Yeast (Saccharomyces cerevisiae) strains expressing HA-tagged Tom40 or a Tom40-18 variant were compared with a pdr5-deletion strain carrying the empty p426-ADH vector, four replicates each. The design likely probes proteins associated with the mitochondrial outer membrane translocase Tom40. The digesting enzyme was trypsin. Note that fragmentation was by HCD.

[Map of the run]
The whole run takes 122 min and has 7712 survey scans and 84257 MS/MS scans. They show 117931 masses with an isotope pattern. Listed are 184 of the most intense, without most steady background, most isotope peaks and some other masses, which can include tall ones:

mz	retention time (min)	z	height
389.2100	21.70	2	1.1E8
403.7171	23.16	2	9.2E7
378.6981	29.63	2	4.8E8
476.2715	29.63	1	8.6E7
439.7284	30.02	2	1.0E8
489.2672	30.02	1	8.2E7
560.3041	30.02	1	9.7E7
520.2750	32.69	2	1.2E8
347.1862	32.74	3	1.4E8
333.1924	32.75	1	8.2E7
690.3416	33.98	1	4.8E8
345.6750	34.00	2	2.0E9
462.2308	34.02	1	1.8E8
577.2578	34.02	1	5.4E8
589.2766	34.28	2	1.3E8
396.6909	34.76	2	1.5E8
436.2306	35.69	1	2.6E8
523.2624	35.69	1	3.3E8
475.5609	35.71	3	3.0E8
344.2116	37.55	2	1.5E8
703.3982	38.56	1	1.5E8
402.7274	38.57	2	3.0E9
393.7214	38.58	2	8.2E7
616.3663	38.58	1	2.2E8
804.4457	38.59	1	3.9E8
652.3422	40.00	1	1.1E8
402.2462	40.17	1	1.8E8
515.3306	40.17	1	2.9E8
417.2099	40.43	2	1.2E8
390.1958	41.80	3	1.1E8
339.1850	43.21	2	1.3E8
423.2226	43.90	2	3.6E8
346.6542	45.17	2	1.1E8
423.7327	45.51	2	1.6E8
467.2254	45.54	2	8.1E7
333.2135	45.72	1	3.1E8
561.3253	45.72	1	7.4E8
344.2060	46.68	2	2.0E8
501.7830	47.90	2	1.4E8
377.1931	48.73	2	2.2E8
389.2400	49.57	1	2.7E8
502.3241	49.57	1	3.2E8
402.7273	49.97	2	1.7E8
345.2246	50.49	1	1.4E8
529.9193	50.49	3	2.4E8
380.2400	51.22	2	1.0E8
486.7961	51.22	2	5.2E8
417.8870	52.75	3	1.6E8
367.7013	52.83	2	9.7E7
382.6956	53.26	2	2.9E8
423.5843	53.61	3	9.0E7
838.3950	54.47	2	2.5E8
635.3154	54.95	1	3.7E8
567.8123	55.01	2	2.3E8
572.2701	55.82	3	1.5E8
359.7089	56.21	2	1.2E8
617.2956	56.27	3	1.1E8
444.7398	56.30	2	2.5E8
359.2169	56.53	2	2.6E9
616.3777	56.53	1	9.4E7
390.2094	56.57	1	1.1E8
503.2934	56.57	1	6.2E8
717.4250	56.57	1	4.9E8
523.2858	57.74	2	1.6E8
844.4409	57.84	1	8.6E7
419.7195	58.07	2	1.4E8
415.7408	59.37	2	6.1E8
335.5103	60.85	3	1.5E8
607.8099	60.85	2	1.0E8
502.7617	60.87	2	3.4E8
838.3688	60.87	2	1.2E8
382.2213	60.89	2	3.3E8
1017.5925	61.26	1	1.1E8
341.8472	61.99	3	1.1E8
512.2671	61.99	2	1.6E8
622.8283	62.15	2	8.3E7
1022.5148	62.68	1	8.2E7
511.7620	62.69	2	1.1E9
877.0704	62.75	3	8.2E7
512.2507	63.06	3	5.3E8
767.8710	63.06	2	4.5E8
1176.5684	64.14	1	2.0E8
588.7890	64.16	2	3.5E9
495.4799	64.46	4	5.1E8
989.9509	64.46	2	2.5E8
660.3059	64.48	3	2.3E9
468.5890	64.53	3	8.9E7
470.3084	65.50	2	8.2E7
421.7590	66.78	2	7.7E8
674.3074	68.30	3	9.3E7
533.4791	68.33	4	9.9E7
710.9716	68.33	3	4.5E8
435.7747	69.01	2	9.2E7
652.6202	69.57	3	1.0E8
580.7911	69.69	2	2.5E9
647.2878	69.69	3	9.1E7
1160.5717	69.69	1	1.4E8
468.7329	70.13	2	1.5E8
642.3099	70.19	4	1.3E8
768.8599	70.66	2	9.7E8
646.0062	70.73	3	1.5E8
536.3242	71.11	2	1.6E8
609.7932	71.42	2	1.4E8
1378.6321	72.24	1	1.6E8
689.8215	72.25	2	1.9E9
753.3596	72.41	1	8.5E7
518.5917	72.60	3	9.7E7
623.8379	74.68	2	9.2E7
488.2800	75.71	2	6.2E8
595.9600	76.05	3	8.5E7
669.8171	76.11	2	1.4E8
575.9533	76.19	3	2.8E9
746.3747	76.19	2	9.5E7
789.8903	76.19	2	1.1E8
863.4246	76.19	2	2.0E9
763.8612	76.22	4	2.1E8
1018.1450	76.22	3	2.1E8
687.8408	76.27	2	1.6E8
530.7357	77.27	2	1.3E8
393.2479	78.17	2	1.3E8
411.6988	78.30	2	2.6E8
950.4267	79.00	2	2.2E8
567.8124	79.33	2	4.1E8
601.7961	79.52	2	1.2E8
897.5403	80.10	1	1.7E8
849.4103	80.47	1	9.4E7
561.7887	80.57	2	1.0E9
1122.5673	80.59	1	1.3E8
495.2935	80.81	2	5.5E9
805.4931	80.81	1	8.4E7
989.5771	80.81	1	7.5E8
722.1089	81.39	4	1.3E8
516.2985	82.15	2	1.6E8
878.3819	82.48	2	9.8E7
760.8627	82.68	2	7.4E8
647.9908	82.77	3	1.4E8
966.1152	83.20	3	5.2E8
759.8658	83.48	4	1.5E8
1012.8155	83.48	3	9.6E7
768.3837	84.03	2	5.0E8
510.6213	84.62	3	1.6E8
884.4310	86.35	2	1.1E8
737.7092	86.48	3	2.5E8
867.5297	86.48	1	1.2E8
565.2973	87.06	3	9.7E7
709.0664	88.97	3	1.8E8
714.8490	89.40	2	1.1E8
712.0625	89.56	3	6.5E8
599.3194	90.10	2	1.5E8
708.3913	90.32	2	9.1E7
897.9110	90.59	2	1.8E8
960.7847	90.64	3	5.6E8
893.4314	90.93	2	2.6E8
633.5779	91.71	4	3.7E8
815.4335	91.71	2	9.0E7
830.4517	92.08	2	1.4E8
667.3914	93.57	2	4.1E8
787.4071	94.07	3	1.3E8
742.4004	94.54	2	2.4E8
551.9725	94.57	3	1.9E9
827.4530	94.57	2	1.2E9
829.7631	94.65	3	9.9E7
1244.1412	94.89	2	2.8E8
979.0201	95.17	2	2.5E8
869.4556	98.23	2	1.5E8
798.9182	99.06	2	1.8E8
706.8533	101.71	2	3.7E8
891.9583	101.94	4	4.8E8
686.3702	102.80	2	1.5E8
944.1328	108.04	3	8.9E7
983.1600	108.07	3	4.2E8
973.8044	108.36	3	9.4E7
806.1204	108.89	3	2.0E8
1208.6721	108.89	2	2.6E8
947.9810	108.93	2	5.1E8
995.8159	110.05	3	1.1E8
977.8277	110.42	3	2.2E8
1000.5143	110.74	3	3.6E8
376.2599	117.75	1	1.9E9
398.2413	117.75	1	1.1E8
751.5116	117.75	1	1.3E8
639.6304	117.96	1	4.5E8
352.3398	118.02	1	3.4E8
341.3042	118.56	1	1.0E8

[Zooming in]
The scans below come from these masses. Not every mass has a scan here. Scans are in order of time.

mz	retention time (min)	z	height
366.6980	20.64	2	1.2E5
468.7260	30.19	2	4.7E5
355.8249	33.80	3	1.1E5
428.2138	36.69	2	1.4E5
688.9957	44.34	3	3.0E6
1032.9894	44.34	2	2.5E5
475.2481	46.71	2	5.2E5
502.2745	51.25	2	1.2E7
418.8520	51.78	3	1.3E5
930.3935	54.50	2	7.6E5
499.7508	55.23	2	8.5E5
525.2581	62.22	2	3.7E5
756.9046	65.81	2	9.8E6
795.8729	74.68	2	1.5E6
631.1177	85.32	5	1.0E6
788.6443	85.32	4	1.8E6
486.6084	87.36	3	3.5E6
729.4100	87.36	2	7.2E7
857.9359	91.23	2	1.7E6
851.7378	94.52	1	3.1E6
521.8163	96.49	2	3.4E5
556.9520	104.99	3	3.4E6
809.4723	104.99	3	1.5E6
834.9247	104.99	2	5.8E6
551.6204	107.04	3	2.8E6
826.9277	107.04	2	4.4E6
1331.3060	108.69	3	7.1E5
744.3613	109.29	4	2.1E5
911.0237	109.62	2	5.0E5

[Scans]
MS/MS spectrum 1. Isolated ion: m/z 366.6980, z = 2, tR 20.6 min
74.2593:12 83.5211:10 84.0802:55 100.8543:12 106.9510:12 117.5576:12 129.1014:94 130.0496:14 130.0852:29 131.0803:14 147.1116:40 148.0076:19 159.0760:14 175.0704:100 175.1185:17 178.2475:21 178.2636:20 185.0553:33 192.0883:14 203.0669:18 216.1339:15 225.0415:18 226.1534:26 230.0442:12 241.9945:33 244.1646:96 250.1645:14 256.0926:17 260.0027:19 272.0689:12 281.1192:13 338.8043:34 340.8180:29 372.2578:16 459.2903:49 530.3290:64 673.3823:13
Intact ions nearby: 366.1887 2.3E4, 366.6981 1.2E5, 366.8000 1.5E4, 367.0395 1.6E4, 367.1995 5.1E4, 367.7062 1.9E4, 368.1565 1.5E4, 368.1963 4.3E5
Interpretation: DSASKPK [99%]
Ion assignments:
74.2593 12 unassigned
83.5211 10 unassigned
84.0802 55 immonium K-NH3
100.8543 12 unassigned
106.9510 12 unassigned
117.5576 12 unassigned
129.1014 94 y1-H2O
130.0496 14 unassigned
130.0852 29 y1-NH3
131.0803 14 int. SA-CO
147.1116 40 y1
148.0076 19 unassigned
159.0760 14 int. SA
175.0704 100 a2
175.1185 17 unassigned
178.2475 21 unassigned
178.2636 20 unassigned
185.0553 33 b2-H2O
192.0883 14 unassigned
203.0669 18 b2
216.1339 15 int. SK
225.0415 18 unassigned
226.1534 26 y2-H2O
230.0442 12 unassigned
241.9945 33 unassigned
244.1646 96 y2
250.1645 14 unassigned
256.0926 17 b3-H2O
260.0027 19 unassigned
272.0689 12 unassigned
281.1192 13 unassigned
338.8043 34 unassigned
340.8180 29 unassigned
372.2578 16 y3
459.2903 49 y4
530.3290 64 y5
673.3823 13 unassigned

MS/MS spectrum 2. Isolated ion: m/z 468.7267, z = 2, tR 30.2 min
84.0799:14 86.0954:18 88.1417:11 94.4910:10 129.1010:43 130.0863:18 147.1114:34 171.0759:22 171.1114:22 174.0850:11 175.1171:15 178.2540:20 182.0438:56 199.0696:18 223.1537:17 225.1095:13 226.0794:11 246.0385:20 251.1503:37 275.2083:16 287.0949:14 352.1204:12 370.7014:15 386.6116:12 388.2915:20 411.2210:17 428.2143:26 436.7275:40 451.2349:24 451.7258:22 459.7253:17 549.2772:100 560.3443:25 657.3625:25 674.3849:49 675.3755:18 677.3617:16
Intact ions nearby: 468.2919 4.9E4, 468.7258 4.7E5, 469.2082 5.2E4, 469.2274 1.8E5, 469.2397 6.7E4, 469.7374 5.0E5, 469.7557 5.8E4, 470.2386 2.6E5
Interpretation: DM(ox)NGDLKK [99%]
Ion assignments:
84.0799 14 immonium K-NH3
86.0954 18 immonium L/I
88.1417 11 unassigned
94.4910 10 unassigned
129.1010 43 y1-H2O
130.0863 18 y1-NH3
147.1114 34 y1
171.0759 22 unassigned
171.1114 22 unassigned
174.0850 11 unassigned
175.1171 15 unassigned
178.2540 20 unassigned
182.0438 56 unassigned
199.0696 18 unassigned
223.1537 17 unassigned
225.1095 13 unassigned
226.0794 11 unassigned
246.0385 20 unassigned
251.1503 37 unassigned
275.2083 16 y2
287.0949 14 unassigned
352.1204 12 unassigned
370.7014 15 unassigned
386.6116 12 unassigned
388.2915 20 y3
411.2210 17 y7^2+
428.2143 26 unassigned
436.7275 40 prec-CH4SO^2+
451.2349 24 unassigned
451.7258 22 unassigned
459.7253 17 prec-H2O^2+
549.2772 100 unassigned
560.3443 25 y5
657.3625 25 y6-NH3
674.3849 49 y6
675.3755 18 unassigned
677.3617 16 unassigned

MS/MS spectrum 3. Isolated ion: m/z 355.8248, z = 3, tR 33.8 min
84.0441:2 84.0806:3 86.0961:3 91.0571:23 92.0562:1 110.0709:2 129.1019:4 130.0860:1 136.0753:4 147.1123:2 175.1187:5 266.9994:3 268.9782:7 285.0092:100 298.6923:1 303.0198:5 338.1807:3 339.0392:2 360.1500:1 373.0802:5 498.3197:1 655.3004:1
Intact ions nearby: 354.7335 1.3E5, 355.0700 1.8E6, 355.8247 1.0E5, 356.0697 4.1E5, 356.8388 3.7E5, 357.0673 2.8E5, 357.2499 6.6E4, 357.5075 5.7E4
Interpretation: ESGHDTTYR [90%]
Ion assignments:
84.0441 2 immonium E-H2O
84.0806 3 unassigned
86.0961 3 unassigned
91.0571 23 unassigned
92.0562 1 unassigned
110.0709 2 immonium H
129.1019 4 unassigned
130.0860 1 unassigned
136.0753 4 immonium Y
147.1123 2 unassigned
175.1187 5 y1
266.9994 3 unassigned
268.9782 7 unassigned
285.0092 100 unassigned
298.6923 1 unassigned
303.0198 5 unassigned
338.1807 3 y2
339.0392 2 unassigned
360.1500 1 unassigned
373.0802 5 unassigned
498.3197 1 unassigned
655.3004 1 y5

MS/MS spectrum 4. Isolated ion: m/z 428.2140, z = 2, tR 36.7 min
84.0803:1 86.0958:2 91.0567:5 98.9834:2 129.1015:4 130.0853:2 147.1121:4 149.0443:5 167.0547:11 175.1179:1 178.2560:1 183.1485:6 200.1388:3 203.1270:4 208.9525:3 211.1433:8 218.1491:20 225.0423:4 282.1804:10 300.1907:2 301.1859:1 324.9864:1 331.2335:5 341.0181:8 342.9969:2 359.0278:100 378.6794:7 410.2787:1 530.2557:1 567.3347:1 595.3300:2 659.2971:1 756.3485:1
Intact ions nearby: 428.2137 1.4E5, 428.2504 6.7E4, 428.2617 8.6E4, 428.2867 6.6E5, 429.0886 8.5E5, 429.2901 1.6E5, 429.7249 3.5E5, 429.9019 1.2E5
Interpretation: VPEGGDGPK [90%]
Ion assignments:
84.0803 1 immonium K-NH3
86.0958 2 unassigned
91.0567 5 unassigned
98.9834 2 unassigned
129.1015 4 y1-H2O
130.0853 2 y1-NH3
147.1121 4 y1
149.0443 5 unassigned
167.0547 11 unassigned
175.1179 1 unassigned
178.2560 1 unassigned
183.1485 6 unassigned
200.1388 3 unassigned
203.1270 4 unassigned
208.9525 3 unassigned
211.1433 8 unassigned
218.1491 20 unassigned
225.0423 4 unassigned
282.1804 10 unassigned
300.1907 2 unassigned
301.1859 1 y3
324.9864 1 unassigned
331.2335 5 unassigned
341.0181 8 unassigned
342.9969 2 unassigned
359.0278 100 unassigned
378.6794 7 y8^2+
410.2787 1 unassigned
530.2557 1 y6
567.3347 1 unassigned
595.3300 2 unassigned
659.2971 1 y7
756.3485 1 y8

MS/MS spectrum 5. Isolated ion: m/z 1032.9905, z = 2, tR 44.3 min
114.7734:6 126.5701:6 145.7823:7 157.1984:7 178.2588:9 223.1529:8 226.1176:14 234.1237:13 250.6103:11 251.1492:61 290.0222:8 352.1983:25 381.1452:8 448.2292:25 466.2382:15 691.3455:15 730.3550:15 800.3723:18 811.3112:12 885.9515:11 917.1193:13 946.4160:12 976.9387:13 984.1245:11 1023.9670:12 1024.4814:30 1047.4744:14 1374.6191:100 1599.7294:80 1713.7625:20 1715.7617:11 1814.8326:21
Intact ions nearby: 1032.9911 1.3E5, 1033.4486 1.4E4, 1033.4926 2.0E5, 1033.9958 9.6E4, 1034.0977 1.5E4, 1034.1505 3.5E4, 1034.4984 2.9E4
Interpretation: LHTNPQPTETSEAQNQNR [90%]
Ion assignments:
114.7734 6 unassigned
126.5701 6 unassigned
145.7823 7 unassigned
157.1984 7 unassigned
178.2588 9 unassigned
223.1529 8 a2
226.1176 14 int. PQ
234.1237 13 unassigned
250.6103 11 unassigned
251.1492 61 b2
290.0222 8 unassigned
352.1983 25 b3
381.1452 8 unassigned
448.2292 25 b4-H2O
466.2382 15 b4
691.3455 15 b6
730.3550 15 y6
800.3723 18 y14^2+
811.3112 12 unassigned
885.9515 11 unassigned
917.1193 13 unassigned
946.4160 12 y8
976.9387 13 unassigned
984.1245 11 unassigned
1023.9670 12 prec-H2O^2+
1024.4814 30 prec-NH3^2+
1047.4744 14 y9
1374.6191 100 y12
1599.7294 80 y14
1713.7625 20 y15
1715.7617 11 unassigned
1814.8326 21 y16

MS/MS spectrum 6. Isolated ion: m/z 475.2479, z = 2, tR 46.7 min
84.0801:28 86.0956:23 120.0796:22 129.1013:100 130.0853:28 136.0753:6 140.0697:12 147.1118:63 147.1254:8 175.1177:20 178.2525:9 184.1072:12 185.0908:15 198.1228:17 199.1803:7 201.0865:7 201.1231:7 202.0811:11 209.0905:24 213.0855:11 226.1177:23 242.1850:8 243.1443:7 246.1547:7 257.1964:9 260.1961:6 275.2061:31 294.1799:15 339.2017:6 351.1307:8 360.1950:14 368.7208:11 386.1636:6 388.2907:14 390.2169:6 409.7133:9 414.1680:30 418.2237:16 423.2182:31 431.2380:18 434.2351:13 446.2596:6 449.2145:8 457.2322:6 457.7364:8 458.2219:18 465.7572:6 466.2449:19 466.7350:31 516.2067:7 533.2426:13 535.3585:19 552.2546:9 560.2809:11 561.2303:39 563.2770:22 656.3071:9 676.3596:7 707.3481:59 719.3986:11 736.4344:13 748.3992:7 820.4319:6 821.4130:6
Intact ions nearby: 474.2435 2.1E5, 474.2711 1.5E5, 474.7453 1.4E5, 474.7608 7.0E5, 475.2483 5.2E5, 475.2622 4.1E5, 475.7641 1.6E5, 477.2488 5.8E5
Interpretation: NKFEHFK [99%]
Ion assignments:
84.0801 28 immonium K-NH3
86.0956 23 unassigned
120.0796 22 immonium F
129.1013 100 y1-H2O
130.0853 28 y1-NH3
136.0753 6 unassigned
140.0697 12 unassigned
147.1118 63 y1
147.1254 8 unassigned
175.1177 20 unassigned
178.2525 9 unassigned
184.1072 12 unassigned
185.0908 15 unassigned
198.1228 17 unassigned
199.1803 7 unassigned
201.0865 7 unassigned
201.1231 7 unassigned
202.0811 11 unassigned
209.0905 24 unassigned
213.0855 11 unassigned
226.1177 23 b2-NH3
242.1850 8 unassigned
243.1443 7 b2
246.1547 7 unassigned
257.1964 9 unassigned
260.1961 6 unassigned
275.2061 31 unassigned
294.1799 15 y2
339.2017 6 unassigned
351.1307 8 unassigned
360.1950 14 unassigned
368.7208 11 unassigned
386.1636 6 unassigned
388.2907 14 unassigned
390.2169 6 unassigned
409.7133 9 y6-NH3^2+
414.1680 30 unassigned
418.2237 16 y6^2+
423.2182 31 unassigned
431.2380 18 y3
434.2351 13 unassigned
446.2596 6 unassigned
449.2145 8 unassigned
457.2322 6 unassigned
457.7364 8 unassigned
458.2219 18 unassigned
465.7572 6 unassigned
466.2449 19 prec-H2O^2+
466.7350 31 prec-NH3^2+
516.2067 7 unassigned
533.2426 13 unassigned
535.3585 19 unassigned
552.2546 9 unassigned
560.2809 11 y4
561.2303 39 unassigned
563.2770 22 unassigned
656.3071 9 b5
676.3596 7 unassigned
707.3481 59 y5
719.3986 11 unassigned
736.4344 13 unassigned
748.3992 7 unassigned
820.4319 6 unassigned
821.4130 6 unassigned

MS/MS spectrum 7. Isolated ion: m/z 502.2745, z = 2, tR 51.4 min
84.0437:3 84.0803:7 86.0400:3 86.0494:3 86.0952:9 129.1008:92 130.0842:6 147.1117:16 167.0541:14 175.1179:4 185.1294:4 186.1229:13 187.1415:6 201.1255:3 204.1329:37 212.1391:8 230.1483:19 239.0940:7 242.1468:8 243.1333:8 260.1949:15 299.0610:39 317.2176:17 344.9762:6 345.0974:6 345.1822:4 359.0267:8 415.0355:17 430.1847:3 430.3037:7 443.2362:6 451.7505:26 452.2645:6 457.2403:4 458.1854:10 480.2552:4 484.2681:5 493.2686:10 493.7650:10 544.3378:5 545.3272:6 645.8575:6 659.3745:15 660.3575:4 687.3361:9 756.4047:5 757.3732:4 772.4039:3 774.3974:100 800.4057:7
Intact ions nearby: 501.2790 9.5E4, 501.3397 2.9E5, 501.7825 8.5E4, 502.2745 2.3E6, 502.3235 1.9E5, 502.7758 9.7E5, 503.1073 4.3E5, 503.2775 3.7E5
Interpretation: TKDNN(deam)LLGK [75%]; else TKDN(deam)NLLGK [20%]
Ion assignments (first sequence):
84.0437 3 unassigned
84.0803 7 immonium K-NH3
86.0400 3 unassigned
86.0494 3 unassigned
86.0952 9 immonium L/I
129.1008 92 y1-H2O
130.0842 6 y1-NH3
147.1117 16 y1
167.0541 14 unassigned
175.1179 4 unassigned
185.1294 4 unassigned
186.1229 13 y2-H2O
187.1415 6 unassigned
201.1255 3 unassigned
204.1329 37 y2
212.1391 8 b2-H2O
230.1483 19 b2
239.0940 7 unassigned
242.1468 8 unassigned
243.1333 8 unassigned
260.1949 15 unassigned
299.0610 39 unassigned
317.2176 17 y3
344.9762 6 unassigned
345.0974 6 unassigned
345.1822 4 b3
359.0267 8 unassigned
415.0355 17 unassigned
430.1847 3 unassigned
430.3037 7 y4
443.2362 6 y8-NH3^2+
451.7505 26 y8^2+
452.2645 6 unassigned
457.2403 4 unassigned
458.1854 10 int. DNN(deam)L
480.2552 4 unassigned
484.2681 5 unassigned
493.2686 10 prec-H2O^2+
493.7650 10 prec-NH3^2+
544.3378 5 unassigned
545.3272 6 y5
645.8575 6 unassigned
659.3745 15 y6
660.3575 4 unassigned
687.3361 9 b6
756.4047 5 unassigned
757.3732 4 y7-NH3
772.4039 3 unassigned
774.3974 100 y7
800.4057 7 b7

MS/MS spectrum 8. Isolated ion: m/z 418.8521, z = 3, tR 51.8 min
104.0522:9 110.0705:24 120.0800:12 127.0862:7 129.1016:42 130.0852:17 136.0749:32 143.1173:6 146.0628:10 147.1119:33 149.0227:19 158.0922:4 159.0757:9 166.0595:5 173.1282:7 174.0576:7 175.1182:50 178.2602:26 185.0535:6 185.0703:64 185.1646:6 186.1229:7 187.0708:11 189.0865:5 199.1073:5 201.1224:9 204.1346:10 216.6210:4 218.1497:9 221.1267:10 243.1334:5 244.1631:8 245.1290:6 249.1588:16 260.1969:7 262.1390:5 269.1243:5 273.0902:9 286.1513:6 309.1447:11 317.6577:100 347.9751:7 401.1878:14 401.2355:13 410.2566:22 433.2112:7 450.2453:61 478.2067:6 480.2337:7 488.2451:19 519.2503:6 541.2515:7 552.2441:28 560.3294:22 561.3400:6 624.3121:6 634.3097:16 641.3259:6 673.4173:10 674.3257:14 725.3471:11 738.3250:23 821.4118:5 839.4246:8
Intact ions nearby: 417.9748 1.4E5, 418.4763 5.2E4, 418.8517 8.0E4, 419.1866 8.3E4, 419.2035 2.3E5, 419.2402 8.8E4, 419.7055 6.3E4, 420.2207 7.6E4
Interpretation: (ac)-MDTSHEIHDK [90%]
Ion assignments:
104.0522 9 immonium M
110.0705 24 immonium H
120.0800 12 unassigned
127.0862 7 unassigned
129.1016 42 y1-H2O
130.0852 17 y1-NH3
136.0749 32 unassigned
143.1173 6 unassigned
146.0628 10 a1
147.1119 33 y1
149.0227 19 unassigned
158.0922 4 unassigned
159.0757 9 unassigned
166.0595 5 unassigned
173.1282 7 unassigned
174.0576 7 b1
175.1182 50 unassigned
178.2602 26 unassigned
185.0535 6 unassigned
185.0703 64 unassigned
185.1646 6 unassigned
186.1229 7 unassigned
187.0708 11 unassigned
189.0865 5 unassigned
199.1073 5 unassigned
201.1224 9 unassigned
204.1346 10 unassigned
216.6210 4 unassigned
218.1497 9 unassigned
221.1267 10 unassigned
243.1334 5 unassigned
244.1631 8 unassigned
245.1290 6 unassigned
249.1588 16 unassigned
260.1969 7 unassigned
262.1390 5 y2
269.1243 5 unassigned
273.0902 9 unassigned
286.1513 6 unassigned
309.1447 11 unassigned
317.6577 100 unassigned
347.9751 7 unassigned
401.1878 14 unassigned
401.2355 13 unassigned
410.2566 22 unassigned
433.2112 7 y7^2+
450.2453 61 unassigned
478.2067 6 unassigned
480.2337 7 unassigned
488.2451 19 unassigned
519.2503 6 unassigned
541.2515 7 y9^2+
552.2441 28 unassigned
560.3294 22 unassigned
561.3400 6 unassigned
624.3121 6 unassigned
634.3097 16 unassigned
641.3259 6 y5
673.4173 10 unassigned
674.3257 14 unassigned
725.3471 11 unassigned
738.3250 23 unassigned
821.4118 5 unassigned
839.4246 8 unassigned

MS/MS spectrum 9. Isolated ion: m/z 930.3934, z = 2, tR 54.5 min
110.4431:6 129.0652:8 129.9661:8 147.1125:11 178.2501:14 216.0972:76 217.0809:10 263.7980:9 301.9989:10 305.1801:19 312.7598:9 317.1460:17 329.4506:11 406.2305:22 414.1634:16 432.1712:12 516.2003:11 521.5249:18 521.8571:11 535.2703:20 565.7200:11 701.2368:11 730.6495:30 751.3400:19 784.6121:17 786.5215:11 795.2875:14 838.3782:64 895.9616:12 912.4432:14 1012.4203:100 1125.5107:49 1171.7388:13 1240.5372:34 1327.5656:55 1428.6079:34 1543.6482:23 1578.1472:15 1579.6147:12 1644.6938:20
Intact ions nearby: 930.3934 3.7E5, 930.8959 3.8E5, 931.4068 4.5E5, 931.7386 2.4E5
Interpretation: TNTDTSDLC[+71.0371]STDETSAK [90%]
Ion assignments:
110.4431 6 unassigned
129.0652 8 unassigned
129.9661 8 unassigned
147.1125 11 y1
178.2501 14 unassigned
216.0972 76 b2
217.0809 10 int. TD
263.7980 9 unassigned
301.9989 10 unassigned
305.1801 19 y3
312.7598 9 unassigned
317.1460 17 b3
329.4506 11 unassigned
406.2305 22 y4
414.1634 16 b4-H2O
432.1712 12 b4
516.2003 11 b5-NH3
521.5249 18 unassigned
521.8571 11 unassigned
535.2703 20 y5
565.7200 11 unassigned
701.2368 11 unassigned
730.6495 30 unassigned
751.3400 19 y7
784.6121 17 unassigned
786.5215 11 unassigned
795.2875 14 unassigned
838.3782 64 y8
895.9616 12 unassigned
912.4432 14 unassigned
1012.4203 100 y9
1125.5107 49 y10
1171.7388 13 unassigned
1240.5372 34 y11
1327.5656 55 y12
1428.6079 34 y13
1543.6482 23 y14
1578.1472 15 unassigned
1579.6147 12 unassigned
1644.6938 20 y15

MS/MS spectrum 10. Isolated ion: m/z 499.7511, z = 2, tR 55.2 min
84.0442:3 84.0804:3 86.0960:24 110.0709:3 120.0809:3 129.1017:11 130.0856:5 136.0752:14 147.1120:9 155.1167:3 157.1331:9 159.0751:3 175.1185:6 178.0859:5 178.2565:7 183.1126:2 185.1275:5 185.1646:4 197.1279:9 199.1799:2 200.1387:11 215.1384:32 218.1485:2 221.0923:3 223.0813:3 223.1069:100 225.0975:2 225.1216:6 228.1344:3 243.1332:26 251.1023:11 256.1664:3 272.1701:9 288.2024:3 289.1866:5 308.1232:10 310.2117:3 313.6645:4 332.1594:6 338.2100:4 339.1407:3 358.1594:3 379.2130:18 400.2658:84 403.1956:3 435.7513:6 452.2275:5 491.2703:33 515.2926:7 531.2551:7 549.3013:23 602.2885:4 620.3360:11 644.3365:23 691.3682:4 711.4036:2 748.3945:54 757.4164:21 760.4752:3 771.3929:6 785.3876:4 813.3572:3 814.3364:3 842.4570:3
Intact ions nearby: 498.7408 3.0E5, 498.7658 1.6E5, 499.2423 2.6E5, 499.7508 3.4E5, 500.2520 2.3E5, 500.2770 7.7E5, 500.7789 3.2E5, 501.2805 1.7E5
Interpretation: SYGAAPYAAK [99%]
Ion assignments:
84.0442 3 unassigned
84.0804 3 immonium K-NH3
86.0960 24 unassigned
110.0709 3 unassigned
120.0809 3 unassigned
129.1017 11 y1-H2O
130.0856 5 y1-NH3
136.0752 14 immonium Y
147.1120 9 y1
155.1167 3 unassigned
157.1331 9 unassigned
159.0751 3 unassigned
175.1185 6 unassigned
178.0859 5 unassigned
178.2565 7 unassigned
183.1126 2 unassigned
185.1275 5 unassigned
185.1646 4 unassigned
197.1279 9 unassigned
199.1799 2 unassigned
200.1387 11 y2-H2O
215.1384 32 unassigned
218.1485 2 y2
221.0923 3 unassigned
223.0813 3 unassigned
223.1069 100 a2
225.0975 2 unassigned
225.1216 6 unassigned
228.1344 3 unassigned
243.1332 26 unassigned
251.1023 11 b2
256.1664 3 unassigned
272.1701 9 unassigned
288.2024 3 unassigned
289.1866 5 y3
308.1232 10 b3
310.2117 3 unassigned
313.6645 4 unassigned
332.1594 6 int. APY
338.2100 4 unassigned
339.1407 3 unassigned
358.1594 3 unassigned
379.2130 18 unassigned
400.2658 84 unassigned
403.1956 3 int. AAPY
435.7513 6 unassigned
452.2275 5 unassigned
491.2703 33 unassigned
515.2926 7 unassigned
531.2551 7 unassigned
549.3013 23 y5
602.2885 4 unassigned
620.3360 11 y6
644.3365 23 unassigned
691.3682 4 y7
711.4036 2 unassigned
748.3945 54 y8
757.4164 21 unassigned
760.4752 3 unassigned
771.3929 6 unassigned
785.3876 4 unassigned
813.3572 3 unassigned
814.3364 3 unassigned
842.4570 3 unassigned

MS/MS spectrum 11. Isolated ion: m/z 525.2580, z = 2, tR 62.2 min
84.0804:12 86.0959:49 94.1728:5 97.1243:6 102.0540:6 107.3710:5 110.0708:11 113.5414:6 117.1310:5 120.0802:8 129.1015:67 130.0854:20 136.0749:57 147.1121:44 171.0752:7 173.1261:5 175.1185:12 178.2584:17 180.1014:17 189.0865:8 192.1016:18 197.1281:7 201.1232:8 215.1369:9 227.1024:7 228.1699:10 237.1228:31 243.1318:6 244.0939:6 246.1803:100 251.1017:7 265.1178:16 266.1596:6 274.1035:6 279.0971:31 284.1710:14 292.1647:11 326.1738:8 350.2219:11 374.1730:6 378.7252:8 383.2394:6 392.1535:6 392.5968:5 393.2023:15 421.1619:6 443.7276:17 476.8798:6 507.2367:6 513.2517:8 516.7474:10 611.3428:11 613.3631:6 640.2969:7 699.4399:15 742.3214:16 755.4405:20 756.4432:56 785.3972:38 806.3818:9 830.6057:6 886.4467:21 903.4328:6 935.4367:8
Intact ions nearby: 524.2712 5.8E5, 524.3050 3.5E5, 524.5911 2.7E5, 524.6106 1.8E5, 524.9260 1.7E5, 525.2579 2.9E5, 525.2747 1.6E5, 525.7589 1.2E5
Interpretation: YTC[+71.0371]EVVHK [90%]
Ion assignments:
84.0804 12 immonium K-NH3
86.0959 49 unassigned
94.1728 5 unassigned
97.1243 6 unassigned
102.0540 6 immonium E
107.3710 5 unassigned
110.0708 11 immonium H
113.5414 6 unassigned
117.1310 5 unassigned
120.0802 8 unassigned
129.1015 67 y1-H2O
130.0854 20 y1-NH3
136.0749 57 immonium Y
147.1121 44 y1
171.0752 7 unassigned
173.1261 5 unassigned
175.1185 12 unassigned
178.2584 17 unassigned
180.1014 17 unassigned
189.0865 8 unassigned
192.1016 18 unassigned
197.1281 7 unassigned
201.1232 8 unassigned
215.1369 9 unassigned
227.1024 7 unassigned
228.1699 10 unassigned
237.1228 31 a2
243.1318 6 unassigned
244.0939 6 unassigned
246.1803 100 unassigned
251.1017 7 unassigned
265.1178 16 b2
266.1596 6 y2-H2O
274.1035 6 unassigned
279.0971 31 unassigned
284.1710 14 y2
292.1647 11 unassigned
326.1738 8 unassigned
350.2219 11 unassigned
374.1730 6 unassigned
378.7252 8 unassigned
383.2394 6 y3
392.1535 6 unassigned
392.5968 5 unassigned
393.2023 15 y6^2+
421.1619 6 unassigned
443.7276 17 y7^2+
476.8798 6 unassigned
507.2367 6 unassigned
513.2517 8 unassigned
516.7474 10 prec-NH3^2+
611.3428 11 unassigned
613.3631 6 unassigned
640.2969 7 unassigned
699.4399 15 unassigned
742.3214 16 unassigned
755.4405 20 unassigned
756.4432 56 unassigned
785.3972 38 y6
806.3818 9 unassigned
830.6057 6 unassigned
886.4467 21 y7
903.4328 6 unassigned
935.4367 8 unassigned

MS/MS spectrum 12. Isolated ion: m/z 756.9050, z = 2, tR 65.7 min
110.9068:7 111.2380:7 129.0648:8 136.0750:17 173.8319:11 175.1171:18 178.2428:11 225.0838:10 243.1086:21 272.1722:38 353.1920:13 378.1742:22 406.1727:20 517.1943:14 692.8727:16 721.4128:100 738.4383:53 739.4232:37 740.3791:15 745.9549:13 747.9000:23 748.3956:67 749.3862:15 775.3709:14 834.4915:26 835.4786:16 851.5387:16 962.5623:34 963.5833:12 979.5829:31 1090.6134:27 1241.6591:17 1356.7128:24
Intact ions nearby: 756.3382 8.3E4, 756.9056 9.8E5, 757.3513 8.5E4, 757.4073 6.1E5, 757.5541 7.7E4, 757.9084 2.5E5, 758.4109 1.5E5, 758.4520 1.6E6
Interpretation: GANYQQLPVNRPR [99%]
Ion assignments:
110.9068 7 unassigned
111.2380 7 unassigned
129.0648 8 b2
136.0750 17 immonium Y
173.8319 11 unassigned
175.1171 18 y1
178.2428 11 unassigned
225.0838 10 unassigned
243.1086 21 b3
272.1722 38 y2
353.1920 13 unassigned
378.1742 22 a4
406.1727 20 b4
517.1943 14 b5-NH3
692.8727 16 y11^2+
721.4128 100 y6-NH3
738.4383 53 y6
739.4232 37 unassigned
740.3791 15 unassigned
745.9549 13 unassigned
747.9000 23 prec-H2O^2+
748.3956 67 prec-NH3^2+
749.3862 15 unassigned
775.3709 14 b7
834.4915 26 y7-NH3
835.4786 16 unassigned
851.5387 16 unassigned
962.5623 34 y8-NH3
963.5833 12 unassigned
979.5829 31 y8
1090.6134 27 y9-NH3
1241.6591 17 b11
1356.7128 24 unassigned

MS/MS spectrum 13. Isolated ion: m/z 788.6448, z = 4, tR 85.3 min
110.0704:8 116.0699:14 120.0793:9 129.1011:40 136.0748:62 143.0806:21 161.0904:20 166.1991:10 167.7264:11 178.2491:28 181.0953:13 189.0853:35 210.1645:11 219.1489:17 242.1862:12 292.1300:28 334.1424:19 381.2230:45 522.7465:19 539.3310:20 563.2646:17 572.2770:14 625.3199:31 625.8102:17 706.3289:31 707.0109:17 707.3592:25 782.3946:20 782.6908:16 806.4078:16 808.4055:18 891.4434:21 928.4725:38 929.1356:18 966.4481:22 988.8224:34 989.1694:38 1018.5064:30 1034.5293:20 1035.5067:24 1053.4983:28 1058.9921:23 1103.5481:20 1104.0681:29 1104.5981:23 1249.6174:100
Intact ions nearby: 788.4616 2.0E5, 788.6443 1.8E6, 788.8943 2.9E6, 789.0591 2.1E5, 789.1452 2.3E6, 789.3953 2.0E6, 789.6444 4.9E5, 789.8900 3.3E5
Interpretation: STYQESLHGISEDLTLKPVSSATYYPHK [90%]
Ion assignments:
110.0704 8 immonium H
116.0699 14 unassigned
120.0793 9 unassigned
129.1011 40 y1-H2O
136.0748 62 immonium Y
143.0806 21 unassigned
161.0904 20 a2
166.1991 10 unassigned
167.7264 11 unassigned
178.2491 28 unassigned
181.0953 13 unassigned
189.0853 35 b2
210.1645 11 unassigned
219.1489 17 unassigned
242.1862 12 int. LK
292.1300 28 int. YQ
334.1424 19 b3-H2O
381.2230 45 y3
522.7465 19 unassigned
539.3310 20 unassigned
563.2646 17 unassigned
572.2770 14 unassigned
625.3199 31 y11^2+
625.8102 17 unassigned
706.3289 31 unassigned
707.0109 17 unassigned
707.3592 25 y5
782.3946 20 unassigned
782.6908 16 unassigned
806.4078 16 unassigned
808.4055 18 y6
891.4434 21 y24^3+
928.4725 38 unassigned
929.1356 18 unassigned
966.4481 22 unassigned
988.8224 34 unassigned
989.1694 38 unassigned
1018.5064 30 y18^2+
1034.5293 20 unassigned
1035.5067 24 y9-H2O
1053.4983 28 y9
1058.9921 23 unassigned
1103.5481 20 unassigned
1104.0681 29 unassigned
1104.5981 23 unassigned
1249.6174 100 y11

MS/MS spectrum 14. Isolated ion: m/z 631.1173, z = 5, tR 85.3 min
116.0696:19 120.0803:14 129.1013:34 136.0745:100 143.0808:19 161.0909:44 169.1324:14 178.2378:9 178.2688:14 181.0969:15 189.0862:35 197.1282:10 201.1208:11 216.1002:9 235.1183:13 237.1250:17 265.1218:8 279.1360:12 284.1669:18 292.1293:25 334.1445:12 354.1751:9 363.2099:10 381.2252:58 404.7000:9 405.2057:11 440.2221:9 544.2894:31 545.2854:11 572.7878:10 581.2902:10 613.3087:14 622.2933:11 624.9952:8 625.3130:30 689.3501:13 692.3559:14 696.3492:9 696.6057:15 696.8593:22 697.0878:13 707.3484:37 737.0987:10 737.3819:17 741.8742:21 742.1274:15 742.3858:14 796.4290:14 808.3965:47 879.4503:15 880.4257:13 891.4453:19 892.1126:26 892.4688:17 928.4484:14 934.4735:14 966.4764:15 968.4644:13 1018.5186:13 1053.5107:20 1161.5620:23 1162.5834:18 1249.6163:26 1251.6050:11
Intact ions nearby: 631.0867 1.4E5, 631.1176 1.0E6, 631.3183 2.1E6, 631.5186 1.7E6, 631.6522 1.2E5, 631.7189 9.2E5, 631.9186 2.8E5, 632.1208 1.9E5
The same neutral mass as scan 13, at another charge and at about the same time. Recurring here: scan 13's y3, y5, y6, y9, y11, y11^2+, y18^2+ and y24^3+.
Interpretation: STYQESLHGISEDLTLKPVSSATYYPHK [99%]
Ion assignments:
116.0696 19 unassigned
120.0803 14 unassigned
129.1013 34 y1-H2O
136.0745 100 immonium Y
143.0808 19 unassigned
161.0909 44 a2
169.1324 14 int. PV-CO
178.2378 9 unassigned
178.2688 14 unassigned
181.0969 15 unassigned
189.0862 35 b2
197.1282 10 int. PV
201.1208 11 int. SL
216.1002 9 unassigned
235.1183 13 int. PH
237.1250 17 unassigned
265.1218 8 unassigned
279.1360 12 unassigned
284.1669 18 y2
292.1293 25 int. YQ
334.1445 12 b3-H2O
354.1751 9 y5^2+
363.2099 10 unassigned
381.2252 58 y3
404.7000 9 y6^2+
405.2057 11 unassigned
440.2221 9 y7^2+
544.2894 31 y4
545.2854 11 unassigned
572.7878 10 unassigned
581.2902 10 unassigned
613.3087 14 unassigned
622.2933 11 unassigned
624.9952 8 unassigned
625.3130 30 y11^2+
689.3501 13 y12^2+
692.3559 14 unassigned
696.3492 9 unassigned
696.6057 15 unassigned
696.8593 22 unassigned
697.0878 13 unassigned
707.3484 37 y5
737.0987 10 unassigned
737.3819 17 y13-NH3^2+
741.8742 21 unassigned
742.1274 15 unassigned
742.3858 14 unassigned
796.4290 14 y14^2+
808.3965 47 y6
879.4503 15 y7
880.4257 13 unassigned
891.4453 19 y24^3+
892.1126 26 unassigned
892.4688 17 unassigned
928.4484 14 unassigned
934.4735 14 unassigned
966.4764 15 y8
968.4644 13 unassigned
1018.5186 13 y18^2+
1053.5107 20 y9
1161.5620 23 unassigned
1162.5834 18 unassigned
1249.6163 26 y11
1251.6050 11 unassigned

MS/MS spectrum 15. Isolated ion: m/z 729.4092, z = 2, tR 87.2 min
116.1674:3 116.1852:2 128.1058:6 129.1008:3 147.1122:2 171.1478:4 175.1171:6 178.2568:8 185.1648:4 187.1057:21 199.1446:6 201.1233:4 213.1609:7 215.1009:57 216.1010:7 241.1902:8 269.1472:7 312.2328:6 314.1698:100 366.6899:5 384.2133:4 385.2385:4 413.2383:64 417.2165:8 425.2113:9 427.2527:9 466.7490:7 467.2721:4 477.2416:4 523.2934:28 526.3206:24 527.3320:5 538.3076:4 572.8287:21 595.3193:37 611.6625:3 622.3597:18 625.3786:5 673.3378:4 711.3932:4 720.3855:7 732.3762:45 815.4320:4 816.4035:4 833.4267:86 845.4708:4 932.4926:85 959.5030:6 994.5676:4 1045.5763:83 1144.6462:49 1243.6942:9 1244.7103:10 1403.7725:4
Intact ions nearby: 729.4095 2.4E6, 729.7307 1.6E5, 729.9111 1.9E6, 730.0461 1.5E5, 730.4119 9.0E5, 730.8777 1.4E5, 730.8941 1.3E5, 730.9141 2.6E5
Interpretation: DVVVLVTHGIYSR [99%]
Ion assignments:
116.1674 3 unassigned
116.1852 2 unassigned
128.1058 6 unassigned
129.1008 3 unassigned
147.1122 2 unassigned
171.1478 4 int. VV-CO
175.1171 6 y1
178.2568 8 unassigned
185.1648 4 int. VL-CO
187.1057 21 a2
199.1446 6 int. VV
201.1233 4 int. VT
213.1609 7 int. VL
215.1009 57 b2
216.1010 7 unassigned
241.1902 8 unassigned
269.1472 7 unassigned
312.2328 6 unassigned
314.1698 100 b3
366.6899 5 y6^2+
384.2133 4 unassigned
385.2385 4 unassigned
413.2383 64 b4
417.2165 8 y7^2+
425.2113 9 y3
427.2527 9 unassigned
466.7490 7 y8^2+
467.2721 4 unassigned
477.2416 4 unassigned
523.2934 28 y9^2+
526.3206 24 b5
527.3320 5 unassigned
538.3076 4 unassigned
572.8287 21 y10^2+
595.3193 37 y5
611.6625 3 unassigned
622.3597 18 y11^2+
625.3786 5 unassigned
673.3378 4 unassigned
711.3932 4 unassigned
720.3855 7 unassigned
732.3762 45 y6
815.4320 4 unassigned
816.4035 4 y7-NH3
833.4267 86 y7
845.4708 4 unassigned
932.4926 85 y8
959.5030 6 unassigned
994.5676 4 unassigned
1045.5763 83 y9
1144.6462 49 y10
1243.6942 9 y11
1244.7103 10 unassigned
1403.7725 4 unassigned

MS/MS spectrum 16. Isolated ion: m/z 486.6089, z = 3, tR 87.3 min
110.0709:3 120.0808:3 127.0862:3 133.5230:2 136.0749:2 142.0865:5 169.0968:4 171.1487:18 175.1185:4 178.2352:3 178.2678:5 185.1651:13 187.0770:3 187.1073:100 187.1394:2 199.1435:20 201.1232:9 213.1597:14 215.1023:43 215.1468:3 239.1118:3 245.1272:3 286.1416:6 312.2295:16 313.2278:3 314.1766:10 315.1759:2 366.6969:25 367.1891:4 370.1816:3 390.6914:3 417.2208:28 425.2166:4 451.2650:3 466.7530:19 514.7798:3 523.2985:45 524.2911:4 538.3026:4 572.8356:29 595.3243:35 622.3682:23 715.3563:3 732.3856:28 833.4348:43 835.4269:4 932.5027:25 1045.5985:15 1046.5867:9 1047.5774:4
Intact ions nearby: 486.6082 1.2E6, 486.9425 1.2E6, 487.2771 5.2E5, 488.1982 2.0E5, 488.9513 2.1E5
Same neutral mass as scan 15, at another charge and at about the same time. Recurring here: that scan's y7, y7^2+, y8, y8^2+, y9, y9^2+, y10^2+ and y11^2+.
Interpretation: DVVVLVTHGIYSR [99%]
Ion assignments:
110.0709 3 immonium H
120.0808 3 unassigned
127.0862 3 unassigned
133.5230 2 unassigned
136.0749 2 immonium Y
142.0865 5 unassigned
169.0968 4 unassigned
171.1487 18 unassigned
175.1185 4 y1
178.2352 3 unassigned
178.2678 5 unassigned
185.1651 13 int. VL-CO
187.0770 3 unassigned
187.1073 100 a2
187.1394 2 unassigned
199.1435 20 unassigned
201.1232 9 int. VT
213.1597 14 int. VL
215.1023 43 b2
215.1468 3 unassigned
239.1118 3 unassigned
245.1272 3 y2-NH3
286.1416 6 unassigned
312.2295 16 int. VVL
313.2278 3 unassigned
314.1766 10 b3
315.1759 2 unassigned
366.6969 25 y6^2+
367.1891 4 unassigned
370.1816 3 unassigned
390.6914 3 unassigned
417.2208 28 y7^2+
425.2166 4 y3
451.2650 3 unassigned
466.7530 19 y8^2+
514.7798 3 y9-NH3^2+
523.2985 45 y9^2+
524.2911 4 unassigned
538.3026 4 y4
572.8356 29 y10^2+
595.3243 35 y5
622.3682 23 y11^2+
715.3563 3 y6-NH3
732.3856 28 y6
833.4348 43 y7
835.4269 4 unassigned
932.5027 25 y8
1045.5985 15 y9
1046.5867 9 unassigned
1047.5774 4 unassigned

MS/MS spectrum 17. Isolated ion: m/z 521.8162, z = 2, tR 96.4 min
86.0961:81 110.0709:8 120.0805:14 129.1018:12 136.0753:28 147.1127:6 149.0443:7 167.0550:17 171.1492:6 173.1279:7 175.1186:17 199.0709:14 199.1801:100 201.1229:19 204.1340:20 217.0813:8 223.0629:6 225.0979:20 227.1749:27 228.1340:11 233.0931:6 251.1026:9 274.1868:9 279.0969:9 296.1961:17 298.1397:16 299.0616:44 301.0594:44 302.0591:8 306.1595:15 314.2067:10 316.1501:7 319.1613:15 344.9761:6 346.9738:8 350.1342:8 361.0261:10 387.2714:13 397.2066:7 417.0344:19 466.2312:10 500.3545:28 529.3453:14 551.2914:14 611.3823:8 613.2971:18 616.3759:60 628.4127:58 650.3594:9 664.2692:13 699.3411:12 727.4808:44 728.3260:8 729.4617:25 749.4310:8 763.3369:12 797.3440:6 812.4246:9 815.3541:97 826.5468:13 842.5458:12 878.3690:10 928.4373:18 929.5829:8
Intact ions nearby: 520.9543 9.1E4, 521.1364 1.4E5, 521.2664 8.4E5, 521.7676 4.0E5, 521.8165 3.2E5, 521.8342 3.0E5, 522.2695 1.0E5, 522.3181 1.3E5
Interpretation: ESVVQLLVR [99%]
Ion assignments:
86.0961 81 immonium L/I
110.0709 8 unassigned
120.0805 14 unassigned
129.1018 12 unassigned
136.0753 28 unassigned
147.1127 6 unassigned
149.0443 7 unassigned
167.0550 17 unassigned
171.1492 6 unassigned
173.1279 7 unassigned
175.1186 17 y1
199.0709 14 b2-H2O
199.1801 100 unassigned
201.1229 19 unassigned
204.1340 20 unassigned
217.0813 8 b2
223.0629 6 unassigned
225.0979 20 unassigned
227.1749 27 unassigned
228.1340 11 unassigned
233.0931 6 unassigned
251.1026 9 unassigned
274.1868 9 y2
279.0969 9 unassigned
296.1961 17 unassigned
298.1397 16 b3-H2O
299.0616 44 unassigned
301.0594 44 unassigned
302.0591 8 unassigned
306.1595 15 unassigned
314.2067 10 unassigned
316.1501 7 b3
319.1613 15 unassigned
344.9761 6 unassigned
346.9738 8 unassigned
350.1342 8 unassigned
361.0261 10 unassigned
387.2714 13 y3
397.2066 7 b4-H2O
417.0344 19 unassigned
466.2312 10 unassigned
500.3545 28 y4
529.3453 14 unassigned
551.2914 14 unassigned
611.3823 8 y5-NH3
613.2971 18 unassigned
616.3759 60 unassigned
628.4127 58 y5
650.3594 9 unassigned
664.2692 13 unassigned
699.3411 12 unassigned
727.4808 44 y6
728.3260 8 unassigned
729.4617 25 unassigned
749.4310 8 unassigned
763.3369 12 unassigned
797.3440 6 unassigned
812.4246 9 unassigned
815.3541 97 unassigned
826.5468 13 y7
842.5458 12 unassigned
878.3690 10 unassigned
928.4373 18 unassigned
929.5829 8 unassigned

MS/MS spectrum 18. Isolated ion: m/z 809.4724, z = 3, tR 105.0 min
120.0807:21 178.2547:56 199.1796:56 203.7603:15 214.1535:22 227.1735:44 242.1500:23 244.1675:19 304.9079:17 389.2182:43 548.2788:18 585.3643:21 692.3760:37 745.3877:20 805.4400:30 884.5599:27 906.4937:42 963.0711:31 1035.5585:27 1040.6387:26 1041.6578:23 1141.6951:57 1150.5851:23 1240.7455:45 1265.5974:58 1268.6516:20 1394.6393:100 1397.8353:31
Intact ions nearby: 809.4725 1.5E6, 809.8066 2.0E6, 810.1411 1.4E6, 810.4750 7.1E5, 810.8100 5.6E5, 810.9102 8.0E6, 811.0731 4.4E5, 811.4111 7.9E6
Interpretation: QLFIGAEGTIGVVTGVSIVAAAKPK [90%]
Ion assignments:
120.0807 21 immonium F
178.2547 56 unassigned
199.1796 56 unassigned
203.7603 15 unassigned
214.1535 22 a2
227.1735 44 unassigned
242.1500 23 b2
244.1675 19 y2
304.9079 17 unassigned
389.2182 43 b3
548.2788 18 unassigned
585.3643 21 y6
692.3760 37 unassigned
745.3877 20 unassigned
805.4400 30 unassigned
884.5599 27 y9
906.4937 42 unassigned
963.0711 31 y21^2+
1035.5585 27 unassigned
1040.6387 26 y11
1041.6578 23 unassigned
1141.6951 57 y12
1150.5851 23 unassigned
1240.7455 45 y13
1265.5974 58 unassigned
1268.6516 20 unassigned
1394.6393 100 unassigned
1397.8353 31 unassigned

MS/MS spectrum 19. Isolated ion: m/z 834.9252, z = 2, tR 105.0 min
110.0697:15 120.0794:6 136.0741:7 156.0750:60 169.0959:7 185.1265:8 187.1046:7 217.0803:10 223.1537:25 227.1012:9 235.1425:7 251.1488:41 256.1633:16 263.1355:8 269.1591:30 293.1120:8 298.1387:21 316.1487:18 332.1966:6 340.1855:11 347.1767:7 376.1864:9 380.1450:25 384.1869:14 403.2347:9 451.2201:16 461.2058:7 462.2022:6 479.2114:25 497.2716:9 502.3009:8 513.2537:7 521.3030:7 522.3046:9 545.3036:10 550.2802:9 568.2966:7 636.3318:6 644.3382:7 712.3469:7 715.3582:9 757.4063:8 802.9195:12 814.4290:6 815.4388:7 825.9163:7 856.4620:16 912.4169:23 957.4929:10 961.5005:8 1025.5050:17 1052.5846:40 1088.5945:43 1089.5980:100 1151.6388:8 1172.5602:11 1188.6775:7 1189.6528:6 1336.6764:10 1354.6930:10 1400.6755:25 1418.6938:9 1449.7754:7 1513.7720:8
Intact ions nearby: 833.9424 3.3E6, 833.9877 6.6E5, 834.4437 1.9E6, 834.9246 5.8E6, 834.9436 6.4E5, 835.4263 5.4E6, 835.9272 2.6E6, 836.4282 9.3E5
Interpretation: HLNM(ox)TVAELFLDIH [99%]
Ion assignments:
110.0697 15 immonium H
120.0794 6 immonium F
136.0741 7 unassigned
156.0750 60 y1
169.0959 7 unassigned
185.1265 8 unassigned
187.1046 7 unassigned
217.0803 10 unassigned
223.1537 25 a2
227.1012 9 unassigned
235.1425 7 unassigned
251.1488 41 b2
256.1633 16 unassigned
263.1355 8 unassigned
269.1591 30 y2
293.1120 8 unassigned
298.1387 21 unassigned
316.1487 18 unassigned
332.1966 6 unassigned
340.1855 11 unassigned
347.1767 7 b3-H2O
376.1864 9 int. FLD
380.1450 25 unassigned
384.1869 14 y3
403.2347 9 unassigned
451.2201 16 unassigned
461.2058 7 unassigned
462.2022 6 int. NM(ox)TV
479.2114 25 unassigned
497.2716 9 y4
502.3009 8 unassigned
513.2537 7 b9^2+
521.3030 7 unassigned
522.3046 9 unassigned
545.3036 10 unassigned
550.2802 9 unassigned
568.2966 7 unassigned
636.3318 6 unassigned
644.3382 7 y5
712.3469 7 b6
715.3582 9 unassigned
757.4063 8 y6
802.9195 12 prec-CH4SO^2+
814.4290 6 unassigned
815.4388 7 unassigned
825.9163 7 prec-H2O^2+
856.4620 16 unassigned
912.4169 23 b8
957.4929 10 y8
961.5005 8 b9-CH4SO
1025.5050 17 b9
1052.5846 40 unassigned
1088.5945 43 unassigned
1089.5980 100 unassigned
1151.6388 8 unassigned
1172.5602 11 b10
1188.6775 7 unassigned
1189.6528 6 unassigned
1336.6764 10 b12-CH4SO
1354.6930 10 y12-CH4SO
1400.6755 25 b12
1418.6938 9 y12
1449.7754 7 unassigned
1513.7720 8 b13

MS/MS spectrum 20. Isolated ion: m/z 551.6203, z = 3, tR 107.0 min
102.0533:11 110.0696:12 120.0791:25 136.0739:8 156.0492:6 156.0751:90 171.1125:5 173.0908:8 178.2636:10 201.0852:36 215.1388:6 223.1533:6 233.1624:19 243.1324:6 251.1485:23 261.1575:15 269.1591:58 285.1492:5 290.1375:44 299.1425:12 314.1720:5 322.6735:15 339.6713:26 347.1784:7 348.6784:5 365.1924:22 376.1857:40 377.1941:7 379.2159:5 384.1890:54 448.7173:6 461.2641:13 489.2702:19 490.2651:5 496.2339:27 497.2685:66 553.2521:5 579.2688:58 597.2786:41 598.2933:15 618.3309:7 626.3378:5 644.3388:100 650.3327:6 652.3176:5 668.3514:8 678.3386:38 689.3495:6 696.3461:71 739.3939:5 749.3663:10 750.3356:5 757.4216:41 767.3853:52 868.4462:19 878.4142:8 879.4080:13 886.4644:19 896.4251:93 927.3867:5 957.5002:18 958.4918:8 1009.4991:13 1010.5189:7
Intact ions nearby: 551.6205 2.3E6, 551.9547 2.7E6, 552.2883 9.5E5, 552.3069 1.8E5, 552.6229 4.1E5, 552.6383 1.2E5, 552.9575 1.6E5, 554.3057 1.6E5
Compared with scan 19, the neutral mass is about 16.00 Da lighter. Shared peaks include that scan's b2, y1, y2, y3, y4, y5, y6 and y8. Shifted by that mass: scan 19's b6 to 696.3461, b8 to 896.4251, b9 to 1009.4991.
Interpretation: HLNMTVAELFLDIH [99%]
Ion assignments:
102.0533 11 immonium E
110.0696 12 immonium H
120.0791 25 immonium F
136.0739 8 unassigned
156.0492 6 unassigned
156.0751 90 y1
171.1125 5 int. VA
173.0908 8 int. AE-CO
178.2636 10 unassigned
201.0852 36 int. AE
215.1388 6 int. EL-CO
223.1533 6 a2
233.1624 19 int. LF-CO
243.1324 6 int. EL
251.1485 23 b2
261.1575 15 int. LF
269.1591 58 y2
285.1492 5 unassigned
290.1375 44 b5-H2O^2+
299.1425 12 b5^2+
314.1720 5 int. AEL
322.6735 15 y5^2+
339.6713 26 b6-H2O^2+
347.1784 7 b3-H2O
348.6784 5 b6^2+
365.1924 22 b3
376.1857 40 int. FLD
377.1941 7 unassigned
379.2159 5 y6^2+
384.1890 54 y3
448.7173 6 b8^2+
461.2641 13 unassigned
489.2702 19 int. LFLD
490.2651 5 unassigned
496.2339 27 b4
497.2685 66 y4
553.2521 5 unassigned
579.2688 58 b5-H2O
597.2786 41 b5
598.2933 15 unassigned
618.3309 7 unassigned
626.3378 5 y5-H2O
644.3388 100 y5
650.3327 6 unassigned
652.3176 5 unassigned
668.3514 8 a6
678.3386 38 b6-H2O
689.3495 6 unassigned
696.3461 71 b6
739.3939 5 a7
749.3663 10 b7-H2O
750.3356 5 unassigned
757.4216 41 y6
767.3853 52 b7
868.4462 19 y7-H2O
878.4142 8 b8-H2O
879.4080 13 b8-NH3
886.4644 19 y7
896.4251 93 b8
927.3867 5 unassigned
957.5002 18 y8
958.4918 8 unassigned
1009.4991 13 b9
1010.5189 7 unassigned

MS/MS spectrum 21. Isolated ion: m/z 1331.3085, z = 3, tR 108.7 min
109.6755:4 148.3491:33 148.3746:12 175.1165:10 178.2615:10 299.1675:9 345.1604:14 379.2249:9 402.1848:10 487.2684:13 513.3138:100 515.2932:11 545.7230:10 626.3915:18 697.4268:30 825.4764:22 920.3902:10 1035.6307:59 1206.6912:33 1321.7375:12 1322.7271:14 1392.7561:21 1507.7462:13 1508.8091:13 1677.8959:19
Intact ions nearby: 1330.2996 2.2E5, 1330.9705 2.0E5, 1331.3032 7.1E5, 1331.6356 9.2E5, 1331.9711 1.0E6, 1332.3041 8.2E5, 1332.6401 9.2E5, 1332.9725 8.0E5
Interpretation: unassigned

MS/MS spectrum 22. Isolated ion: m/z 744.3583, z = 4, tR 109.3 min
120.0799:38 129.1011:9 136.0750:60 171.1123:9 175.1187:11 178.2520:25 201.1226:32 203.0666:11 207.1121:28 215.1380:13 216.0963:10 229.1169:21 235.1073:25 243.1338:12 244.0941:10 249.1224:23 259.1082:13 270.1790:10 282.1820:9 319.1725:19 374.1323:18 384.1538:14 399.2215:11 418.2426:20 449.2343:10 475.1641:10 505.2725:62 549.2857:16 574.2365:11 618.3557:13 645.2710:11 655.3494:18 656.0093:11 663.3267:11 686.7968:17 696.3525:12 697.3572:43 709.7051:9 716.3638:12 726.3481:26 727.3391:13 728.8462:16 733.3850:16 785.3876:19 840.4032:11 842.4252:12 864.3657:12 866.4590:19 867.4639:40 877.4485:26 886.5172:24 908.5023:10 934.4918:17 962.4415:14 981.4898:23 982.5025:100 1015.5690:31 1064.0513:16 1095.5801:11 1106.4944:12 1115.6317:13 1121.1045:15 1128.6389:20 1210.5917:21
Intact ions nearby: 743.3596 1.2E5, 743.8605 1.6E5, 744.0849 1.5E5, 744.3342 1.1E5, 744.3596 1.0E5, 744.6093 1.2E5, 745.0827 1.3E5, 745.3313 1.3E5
Interpretation: DSDSNESLYPLALLMDELKHDDIANR [90%]
Ion assignments:
120.0799 38 unassigned
129.1011 9 unassigned
136.0750 60 immonium Y
171.1123 9 unassigned
175.1187 11 y1
178.2520 25 unassigned
201.1226 32 unassigned
203.0666 11 b2
207.1121 28 unassigned
215.1380 13 unassigned
216.0963 10 unassigned
229.1169 21 unassigned
235.1073 25 unassigned
243.1338 12 unassigned
244.0941 10 unassigned
249.1224 23 unassigned
259.1082 13 unassigned
270.1790 10 unassigned
282.1820 9 int. PLA
319.1725 19 unassigned
374.1323 18 unassigned
384.1538 14 unassigned
399.2215 11 unassigned
418.2426 20 unassigned
449.2343 10 unassigned
475.1641 10 unassigned
505.2725 62 unassigned
549.2857 16 unassigned
574.2365 11 unassigned
618.3557 13 unassigned
645.2710 11 unassigned
655.3494 18 y17^3+
656.0093 11 unassigned
663.3267 11 y11^2+
686.7968 17 unassigned
696.3525 12 unassigned
697.3572 43 unassigned
709.7051 9 y18^3+
716.3638 12 unassigned
726.3481 26 unassigned
727.3391 13 unassigned
728.8462 16 y12^2+
733.3850 16 unassigned
785.3876 19 y13^2+
840.4032 11 y7
842.4252 12 unassigned
864.3657 12 unassigned
866.4590 19 unassigned
867.4639 40 unassigned
877.4485 26 y15^2+
886.5172 24 unassigned
908.5023 10 unassigned
934.4918 17 unassigned
962.4415 14 unassigned
981.4898 23 unassigned
982.5025 100 unassigned
1015.5690 31 unassigned
1064.0513 16 y18^2+
1095.5801 11 unassigned
1106.4944 12 unassigned
1115.6317 13 unassigned
1121.1045 15 unassigned
1128.6389 20 unassigned
1210.5917 21 unassigned

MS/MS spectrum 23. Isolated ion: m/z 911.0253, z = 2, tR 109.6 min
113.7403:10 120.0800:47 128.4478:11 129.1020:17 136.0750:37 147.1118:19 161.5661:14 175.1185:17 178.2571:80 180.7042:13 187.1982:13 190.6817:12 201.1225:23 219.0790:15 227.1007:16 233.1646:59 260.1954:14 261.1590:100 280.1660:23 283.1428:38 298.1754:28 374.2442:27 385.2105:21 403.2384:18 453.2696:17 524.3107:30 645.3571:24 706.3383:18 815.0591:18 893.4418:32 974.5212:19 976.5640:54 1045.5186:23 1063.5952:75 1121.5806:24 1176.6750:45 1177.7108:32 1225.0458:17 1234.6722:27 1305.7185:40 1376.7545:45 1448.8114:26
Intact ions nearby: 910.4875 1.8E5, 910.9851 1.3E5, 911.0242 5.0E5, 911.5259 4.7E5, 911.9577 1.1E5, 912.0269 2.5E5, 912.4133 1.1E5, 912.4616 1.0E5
Interpretation: FLLAAELSPELITYIK [99%]
Ion assignments:
113.7403 10 unassigned
120.0800 47 immonium F
128.4478 11 unassigned
129.1020 17 y1-H2O
136.0750 37 immonium Y
147.1118 19 y1
161.5661 14 unassigned
175.1185 17 unassigned
178.2571 80 unassigned
180.7042 13 unassigned
187.1982 13 unassigned
190.6817 12 unassigned
201.1225 23 int. LS
219.0790 15 unassigned
227.1007 16 int. PE
233.1646 59 a2
260.1954 14 y2
261.1590 100 b2
280.1660 23 int. LSP-H2O
283.1428 38 unassigned
298.1754 28 int. LSP
374.2442 27 b3
385.2105 21 unassigned
403.2384 18 unassigned
453.2696 17 int. PELI
524.3107 30 y4
645.3571 24 b6
706.3383 18 unassigned
815.0591 18 unassigned
893.4418 32 unassigned
974.5212 19 unassigned
976.5640 54 y8
1045.5186 23 unassigned
1063.5952 75 y9
1121.5806 24 unassigned
1176.6750 45 y10
1177.7108 32 unassigned
1225.0458 17 unassigned
1234.6722 27 unassigned
1305.7185 40 y11
1376.7545 45 y12
1448.8114 26 unassigned

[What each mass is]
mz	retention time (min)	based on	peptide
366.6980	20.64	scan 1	DSASKPK
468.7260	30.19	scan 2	DM(ox)NGDLKK
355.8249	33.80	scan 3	ESGHDTTYR
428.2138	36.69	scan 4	VPEGGDGPK
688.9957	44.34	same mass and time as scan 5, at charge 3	LHTNPQPTETSEAQNQNR
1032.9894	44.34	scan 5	LHTNPQPTETSEAQNQNR
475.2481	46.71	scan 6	NKFEHFK
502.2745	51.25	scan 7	TKDNN(deam)LLGK (site uncertain)
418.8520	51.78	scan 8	(ac)-MDTSHEIHDK
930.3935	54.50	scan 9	TNTDTSDLC[+71.0371]STDETSAK
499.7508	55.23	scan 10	SYGAAPYAAK
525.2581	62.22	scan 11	YTC[+71.0371]EVVHK
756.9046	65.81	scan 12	GANYQQLPVNRPR
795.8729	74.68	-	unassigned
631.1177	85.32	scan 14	STYQESLHGISEDLTLKPVSSATYYPHK
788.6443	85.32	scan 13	STYQESLHGISEDLTLKPVSSATYYPHK
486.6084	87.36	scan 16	DVVVLVTHGIYSR
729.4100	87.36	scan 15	DVVVLVTHGIYSR
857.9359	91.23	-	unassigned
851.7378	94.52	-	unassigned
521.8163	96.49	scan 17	ESVVQLLVR
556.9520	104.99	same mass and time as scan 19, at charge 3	HLNM(ox)TVAELFLDIH
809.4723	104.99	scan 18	QLFIGAEGTIGVVTGVSIVAAAKPK
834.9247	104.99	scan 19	HLNM(ox)TVAELFLDIH
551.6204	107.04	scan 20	HLNMTVAELFLDIH
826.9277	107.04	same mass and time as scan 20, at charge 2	HLNMTVAELFLDIH
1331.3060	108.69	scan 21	unassigned
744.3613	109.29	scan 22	DSDSNESLYPLALLMDELKHDDIANR
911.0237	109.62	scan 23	FLLAAELSPELITYIK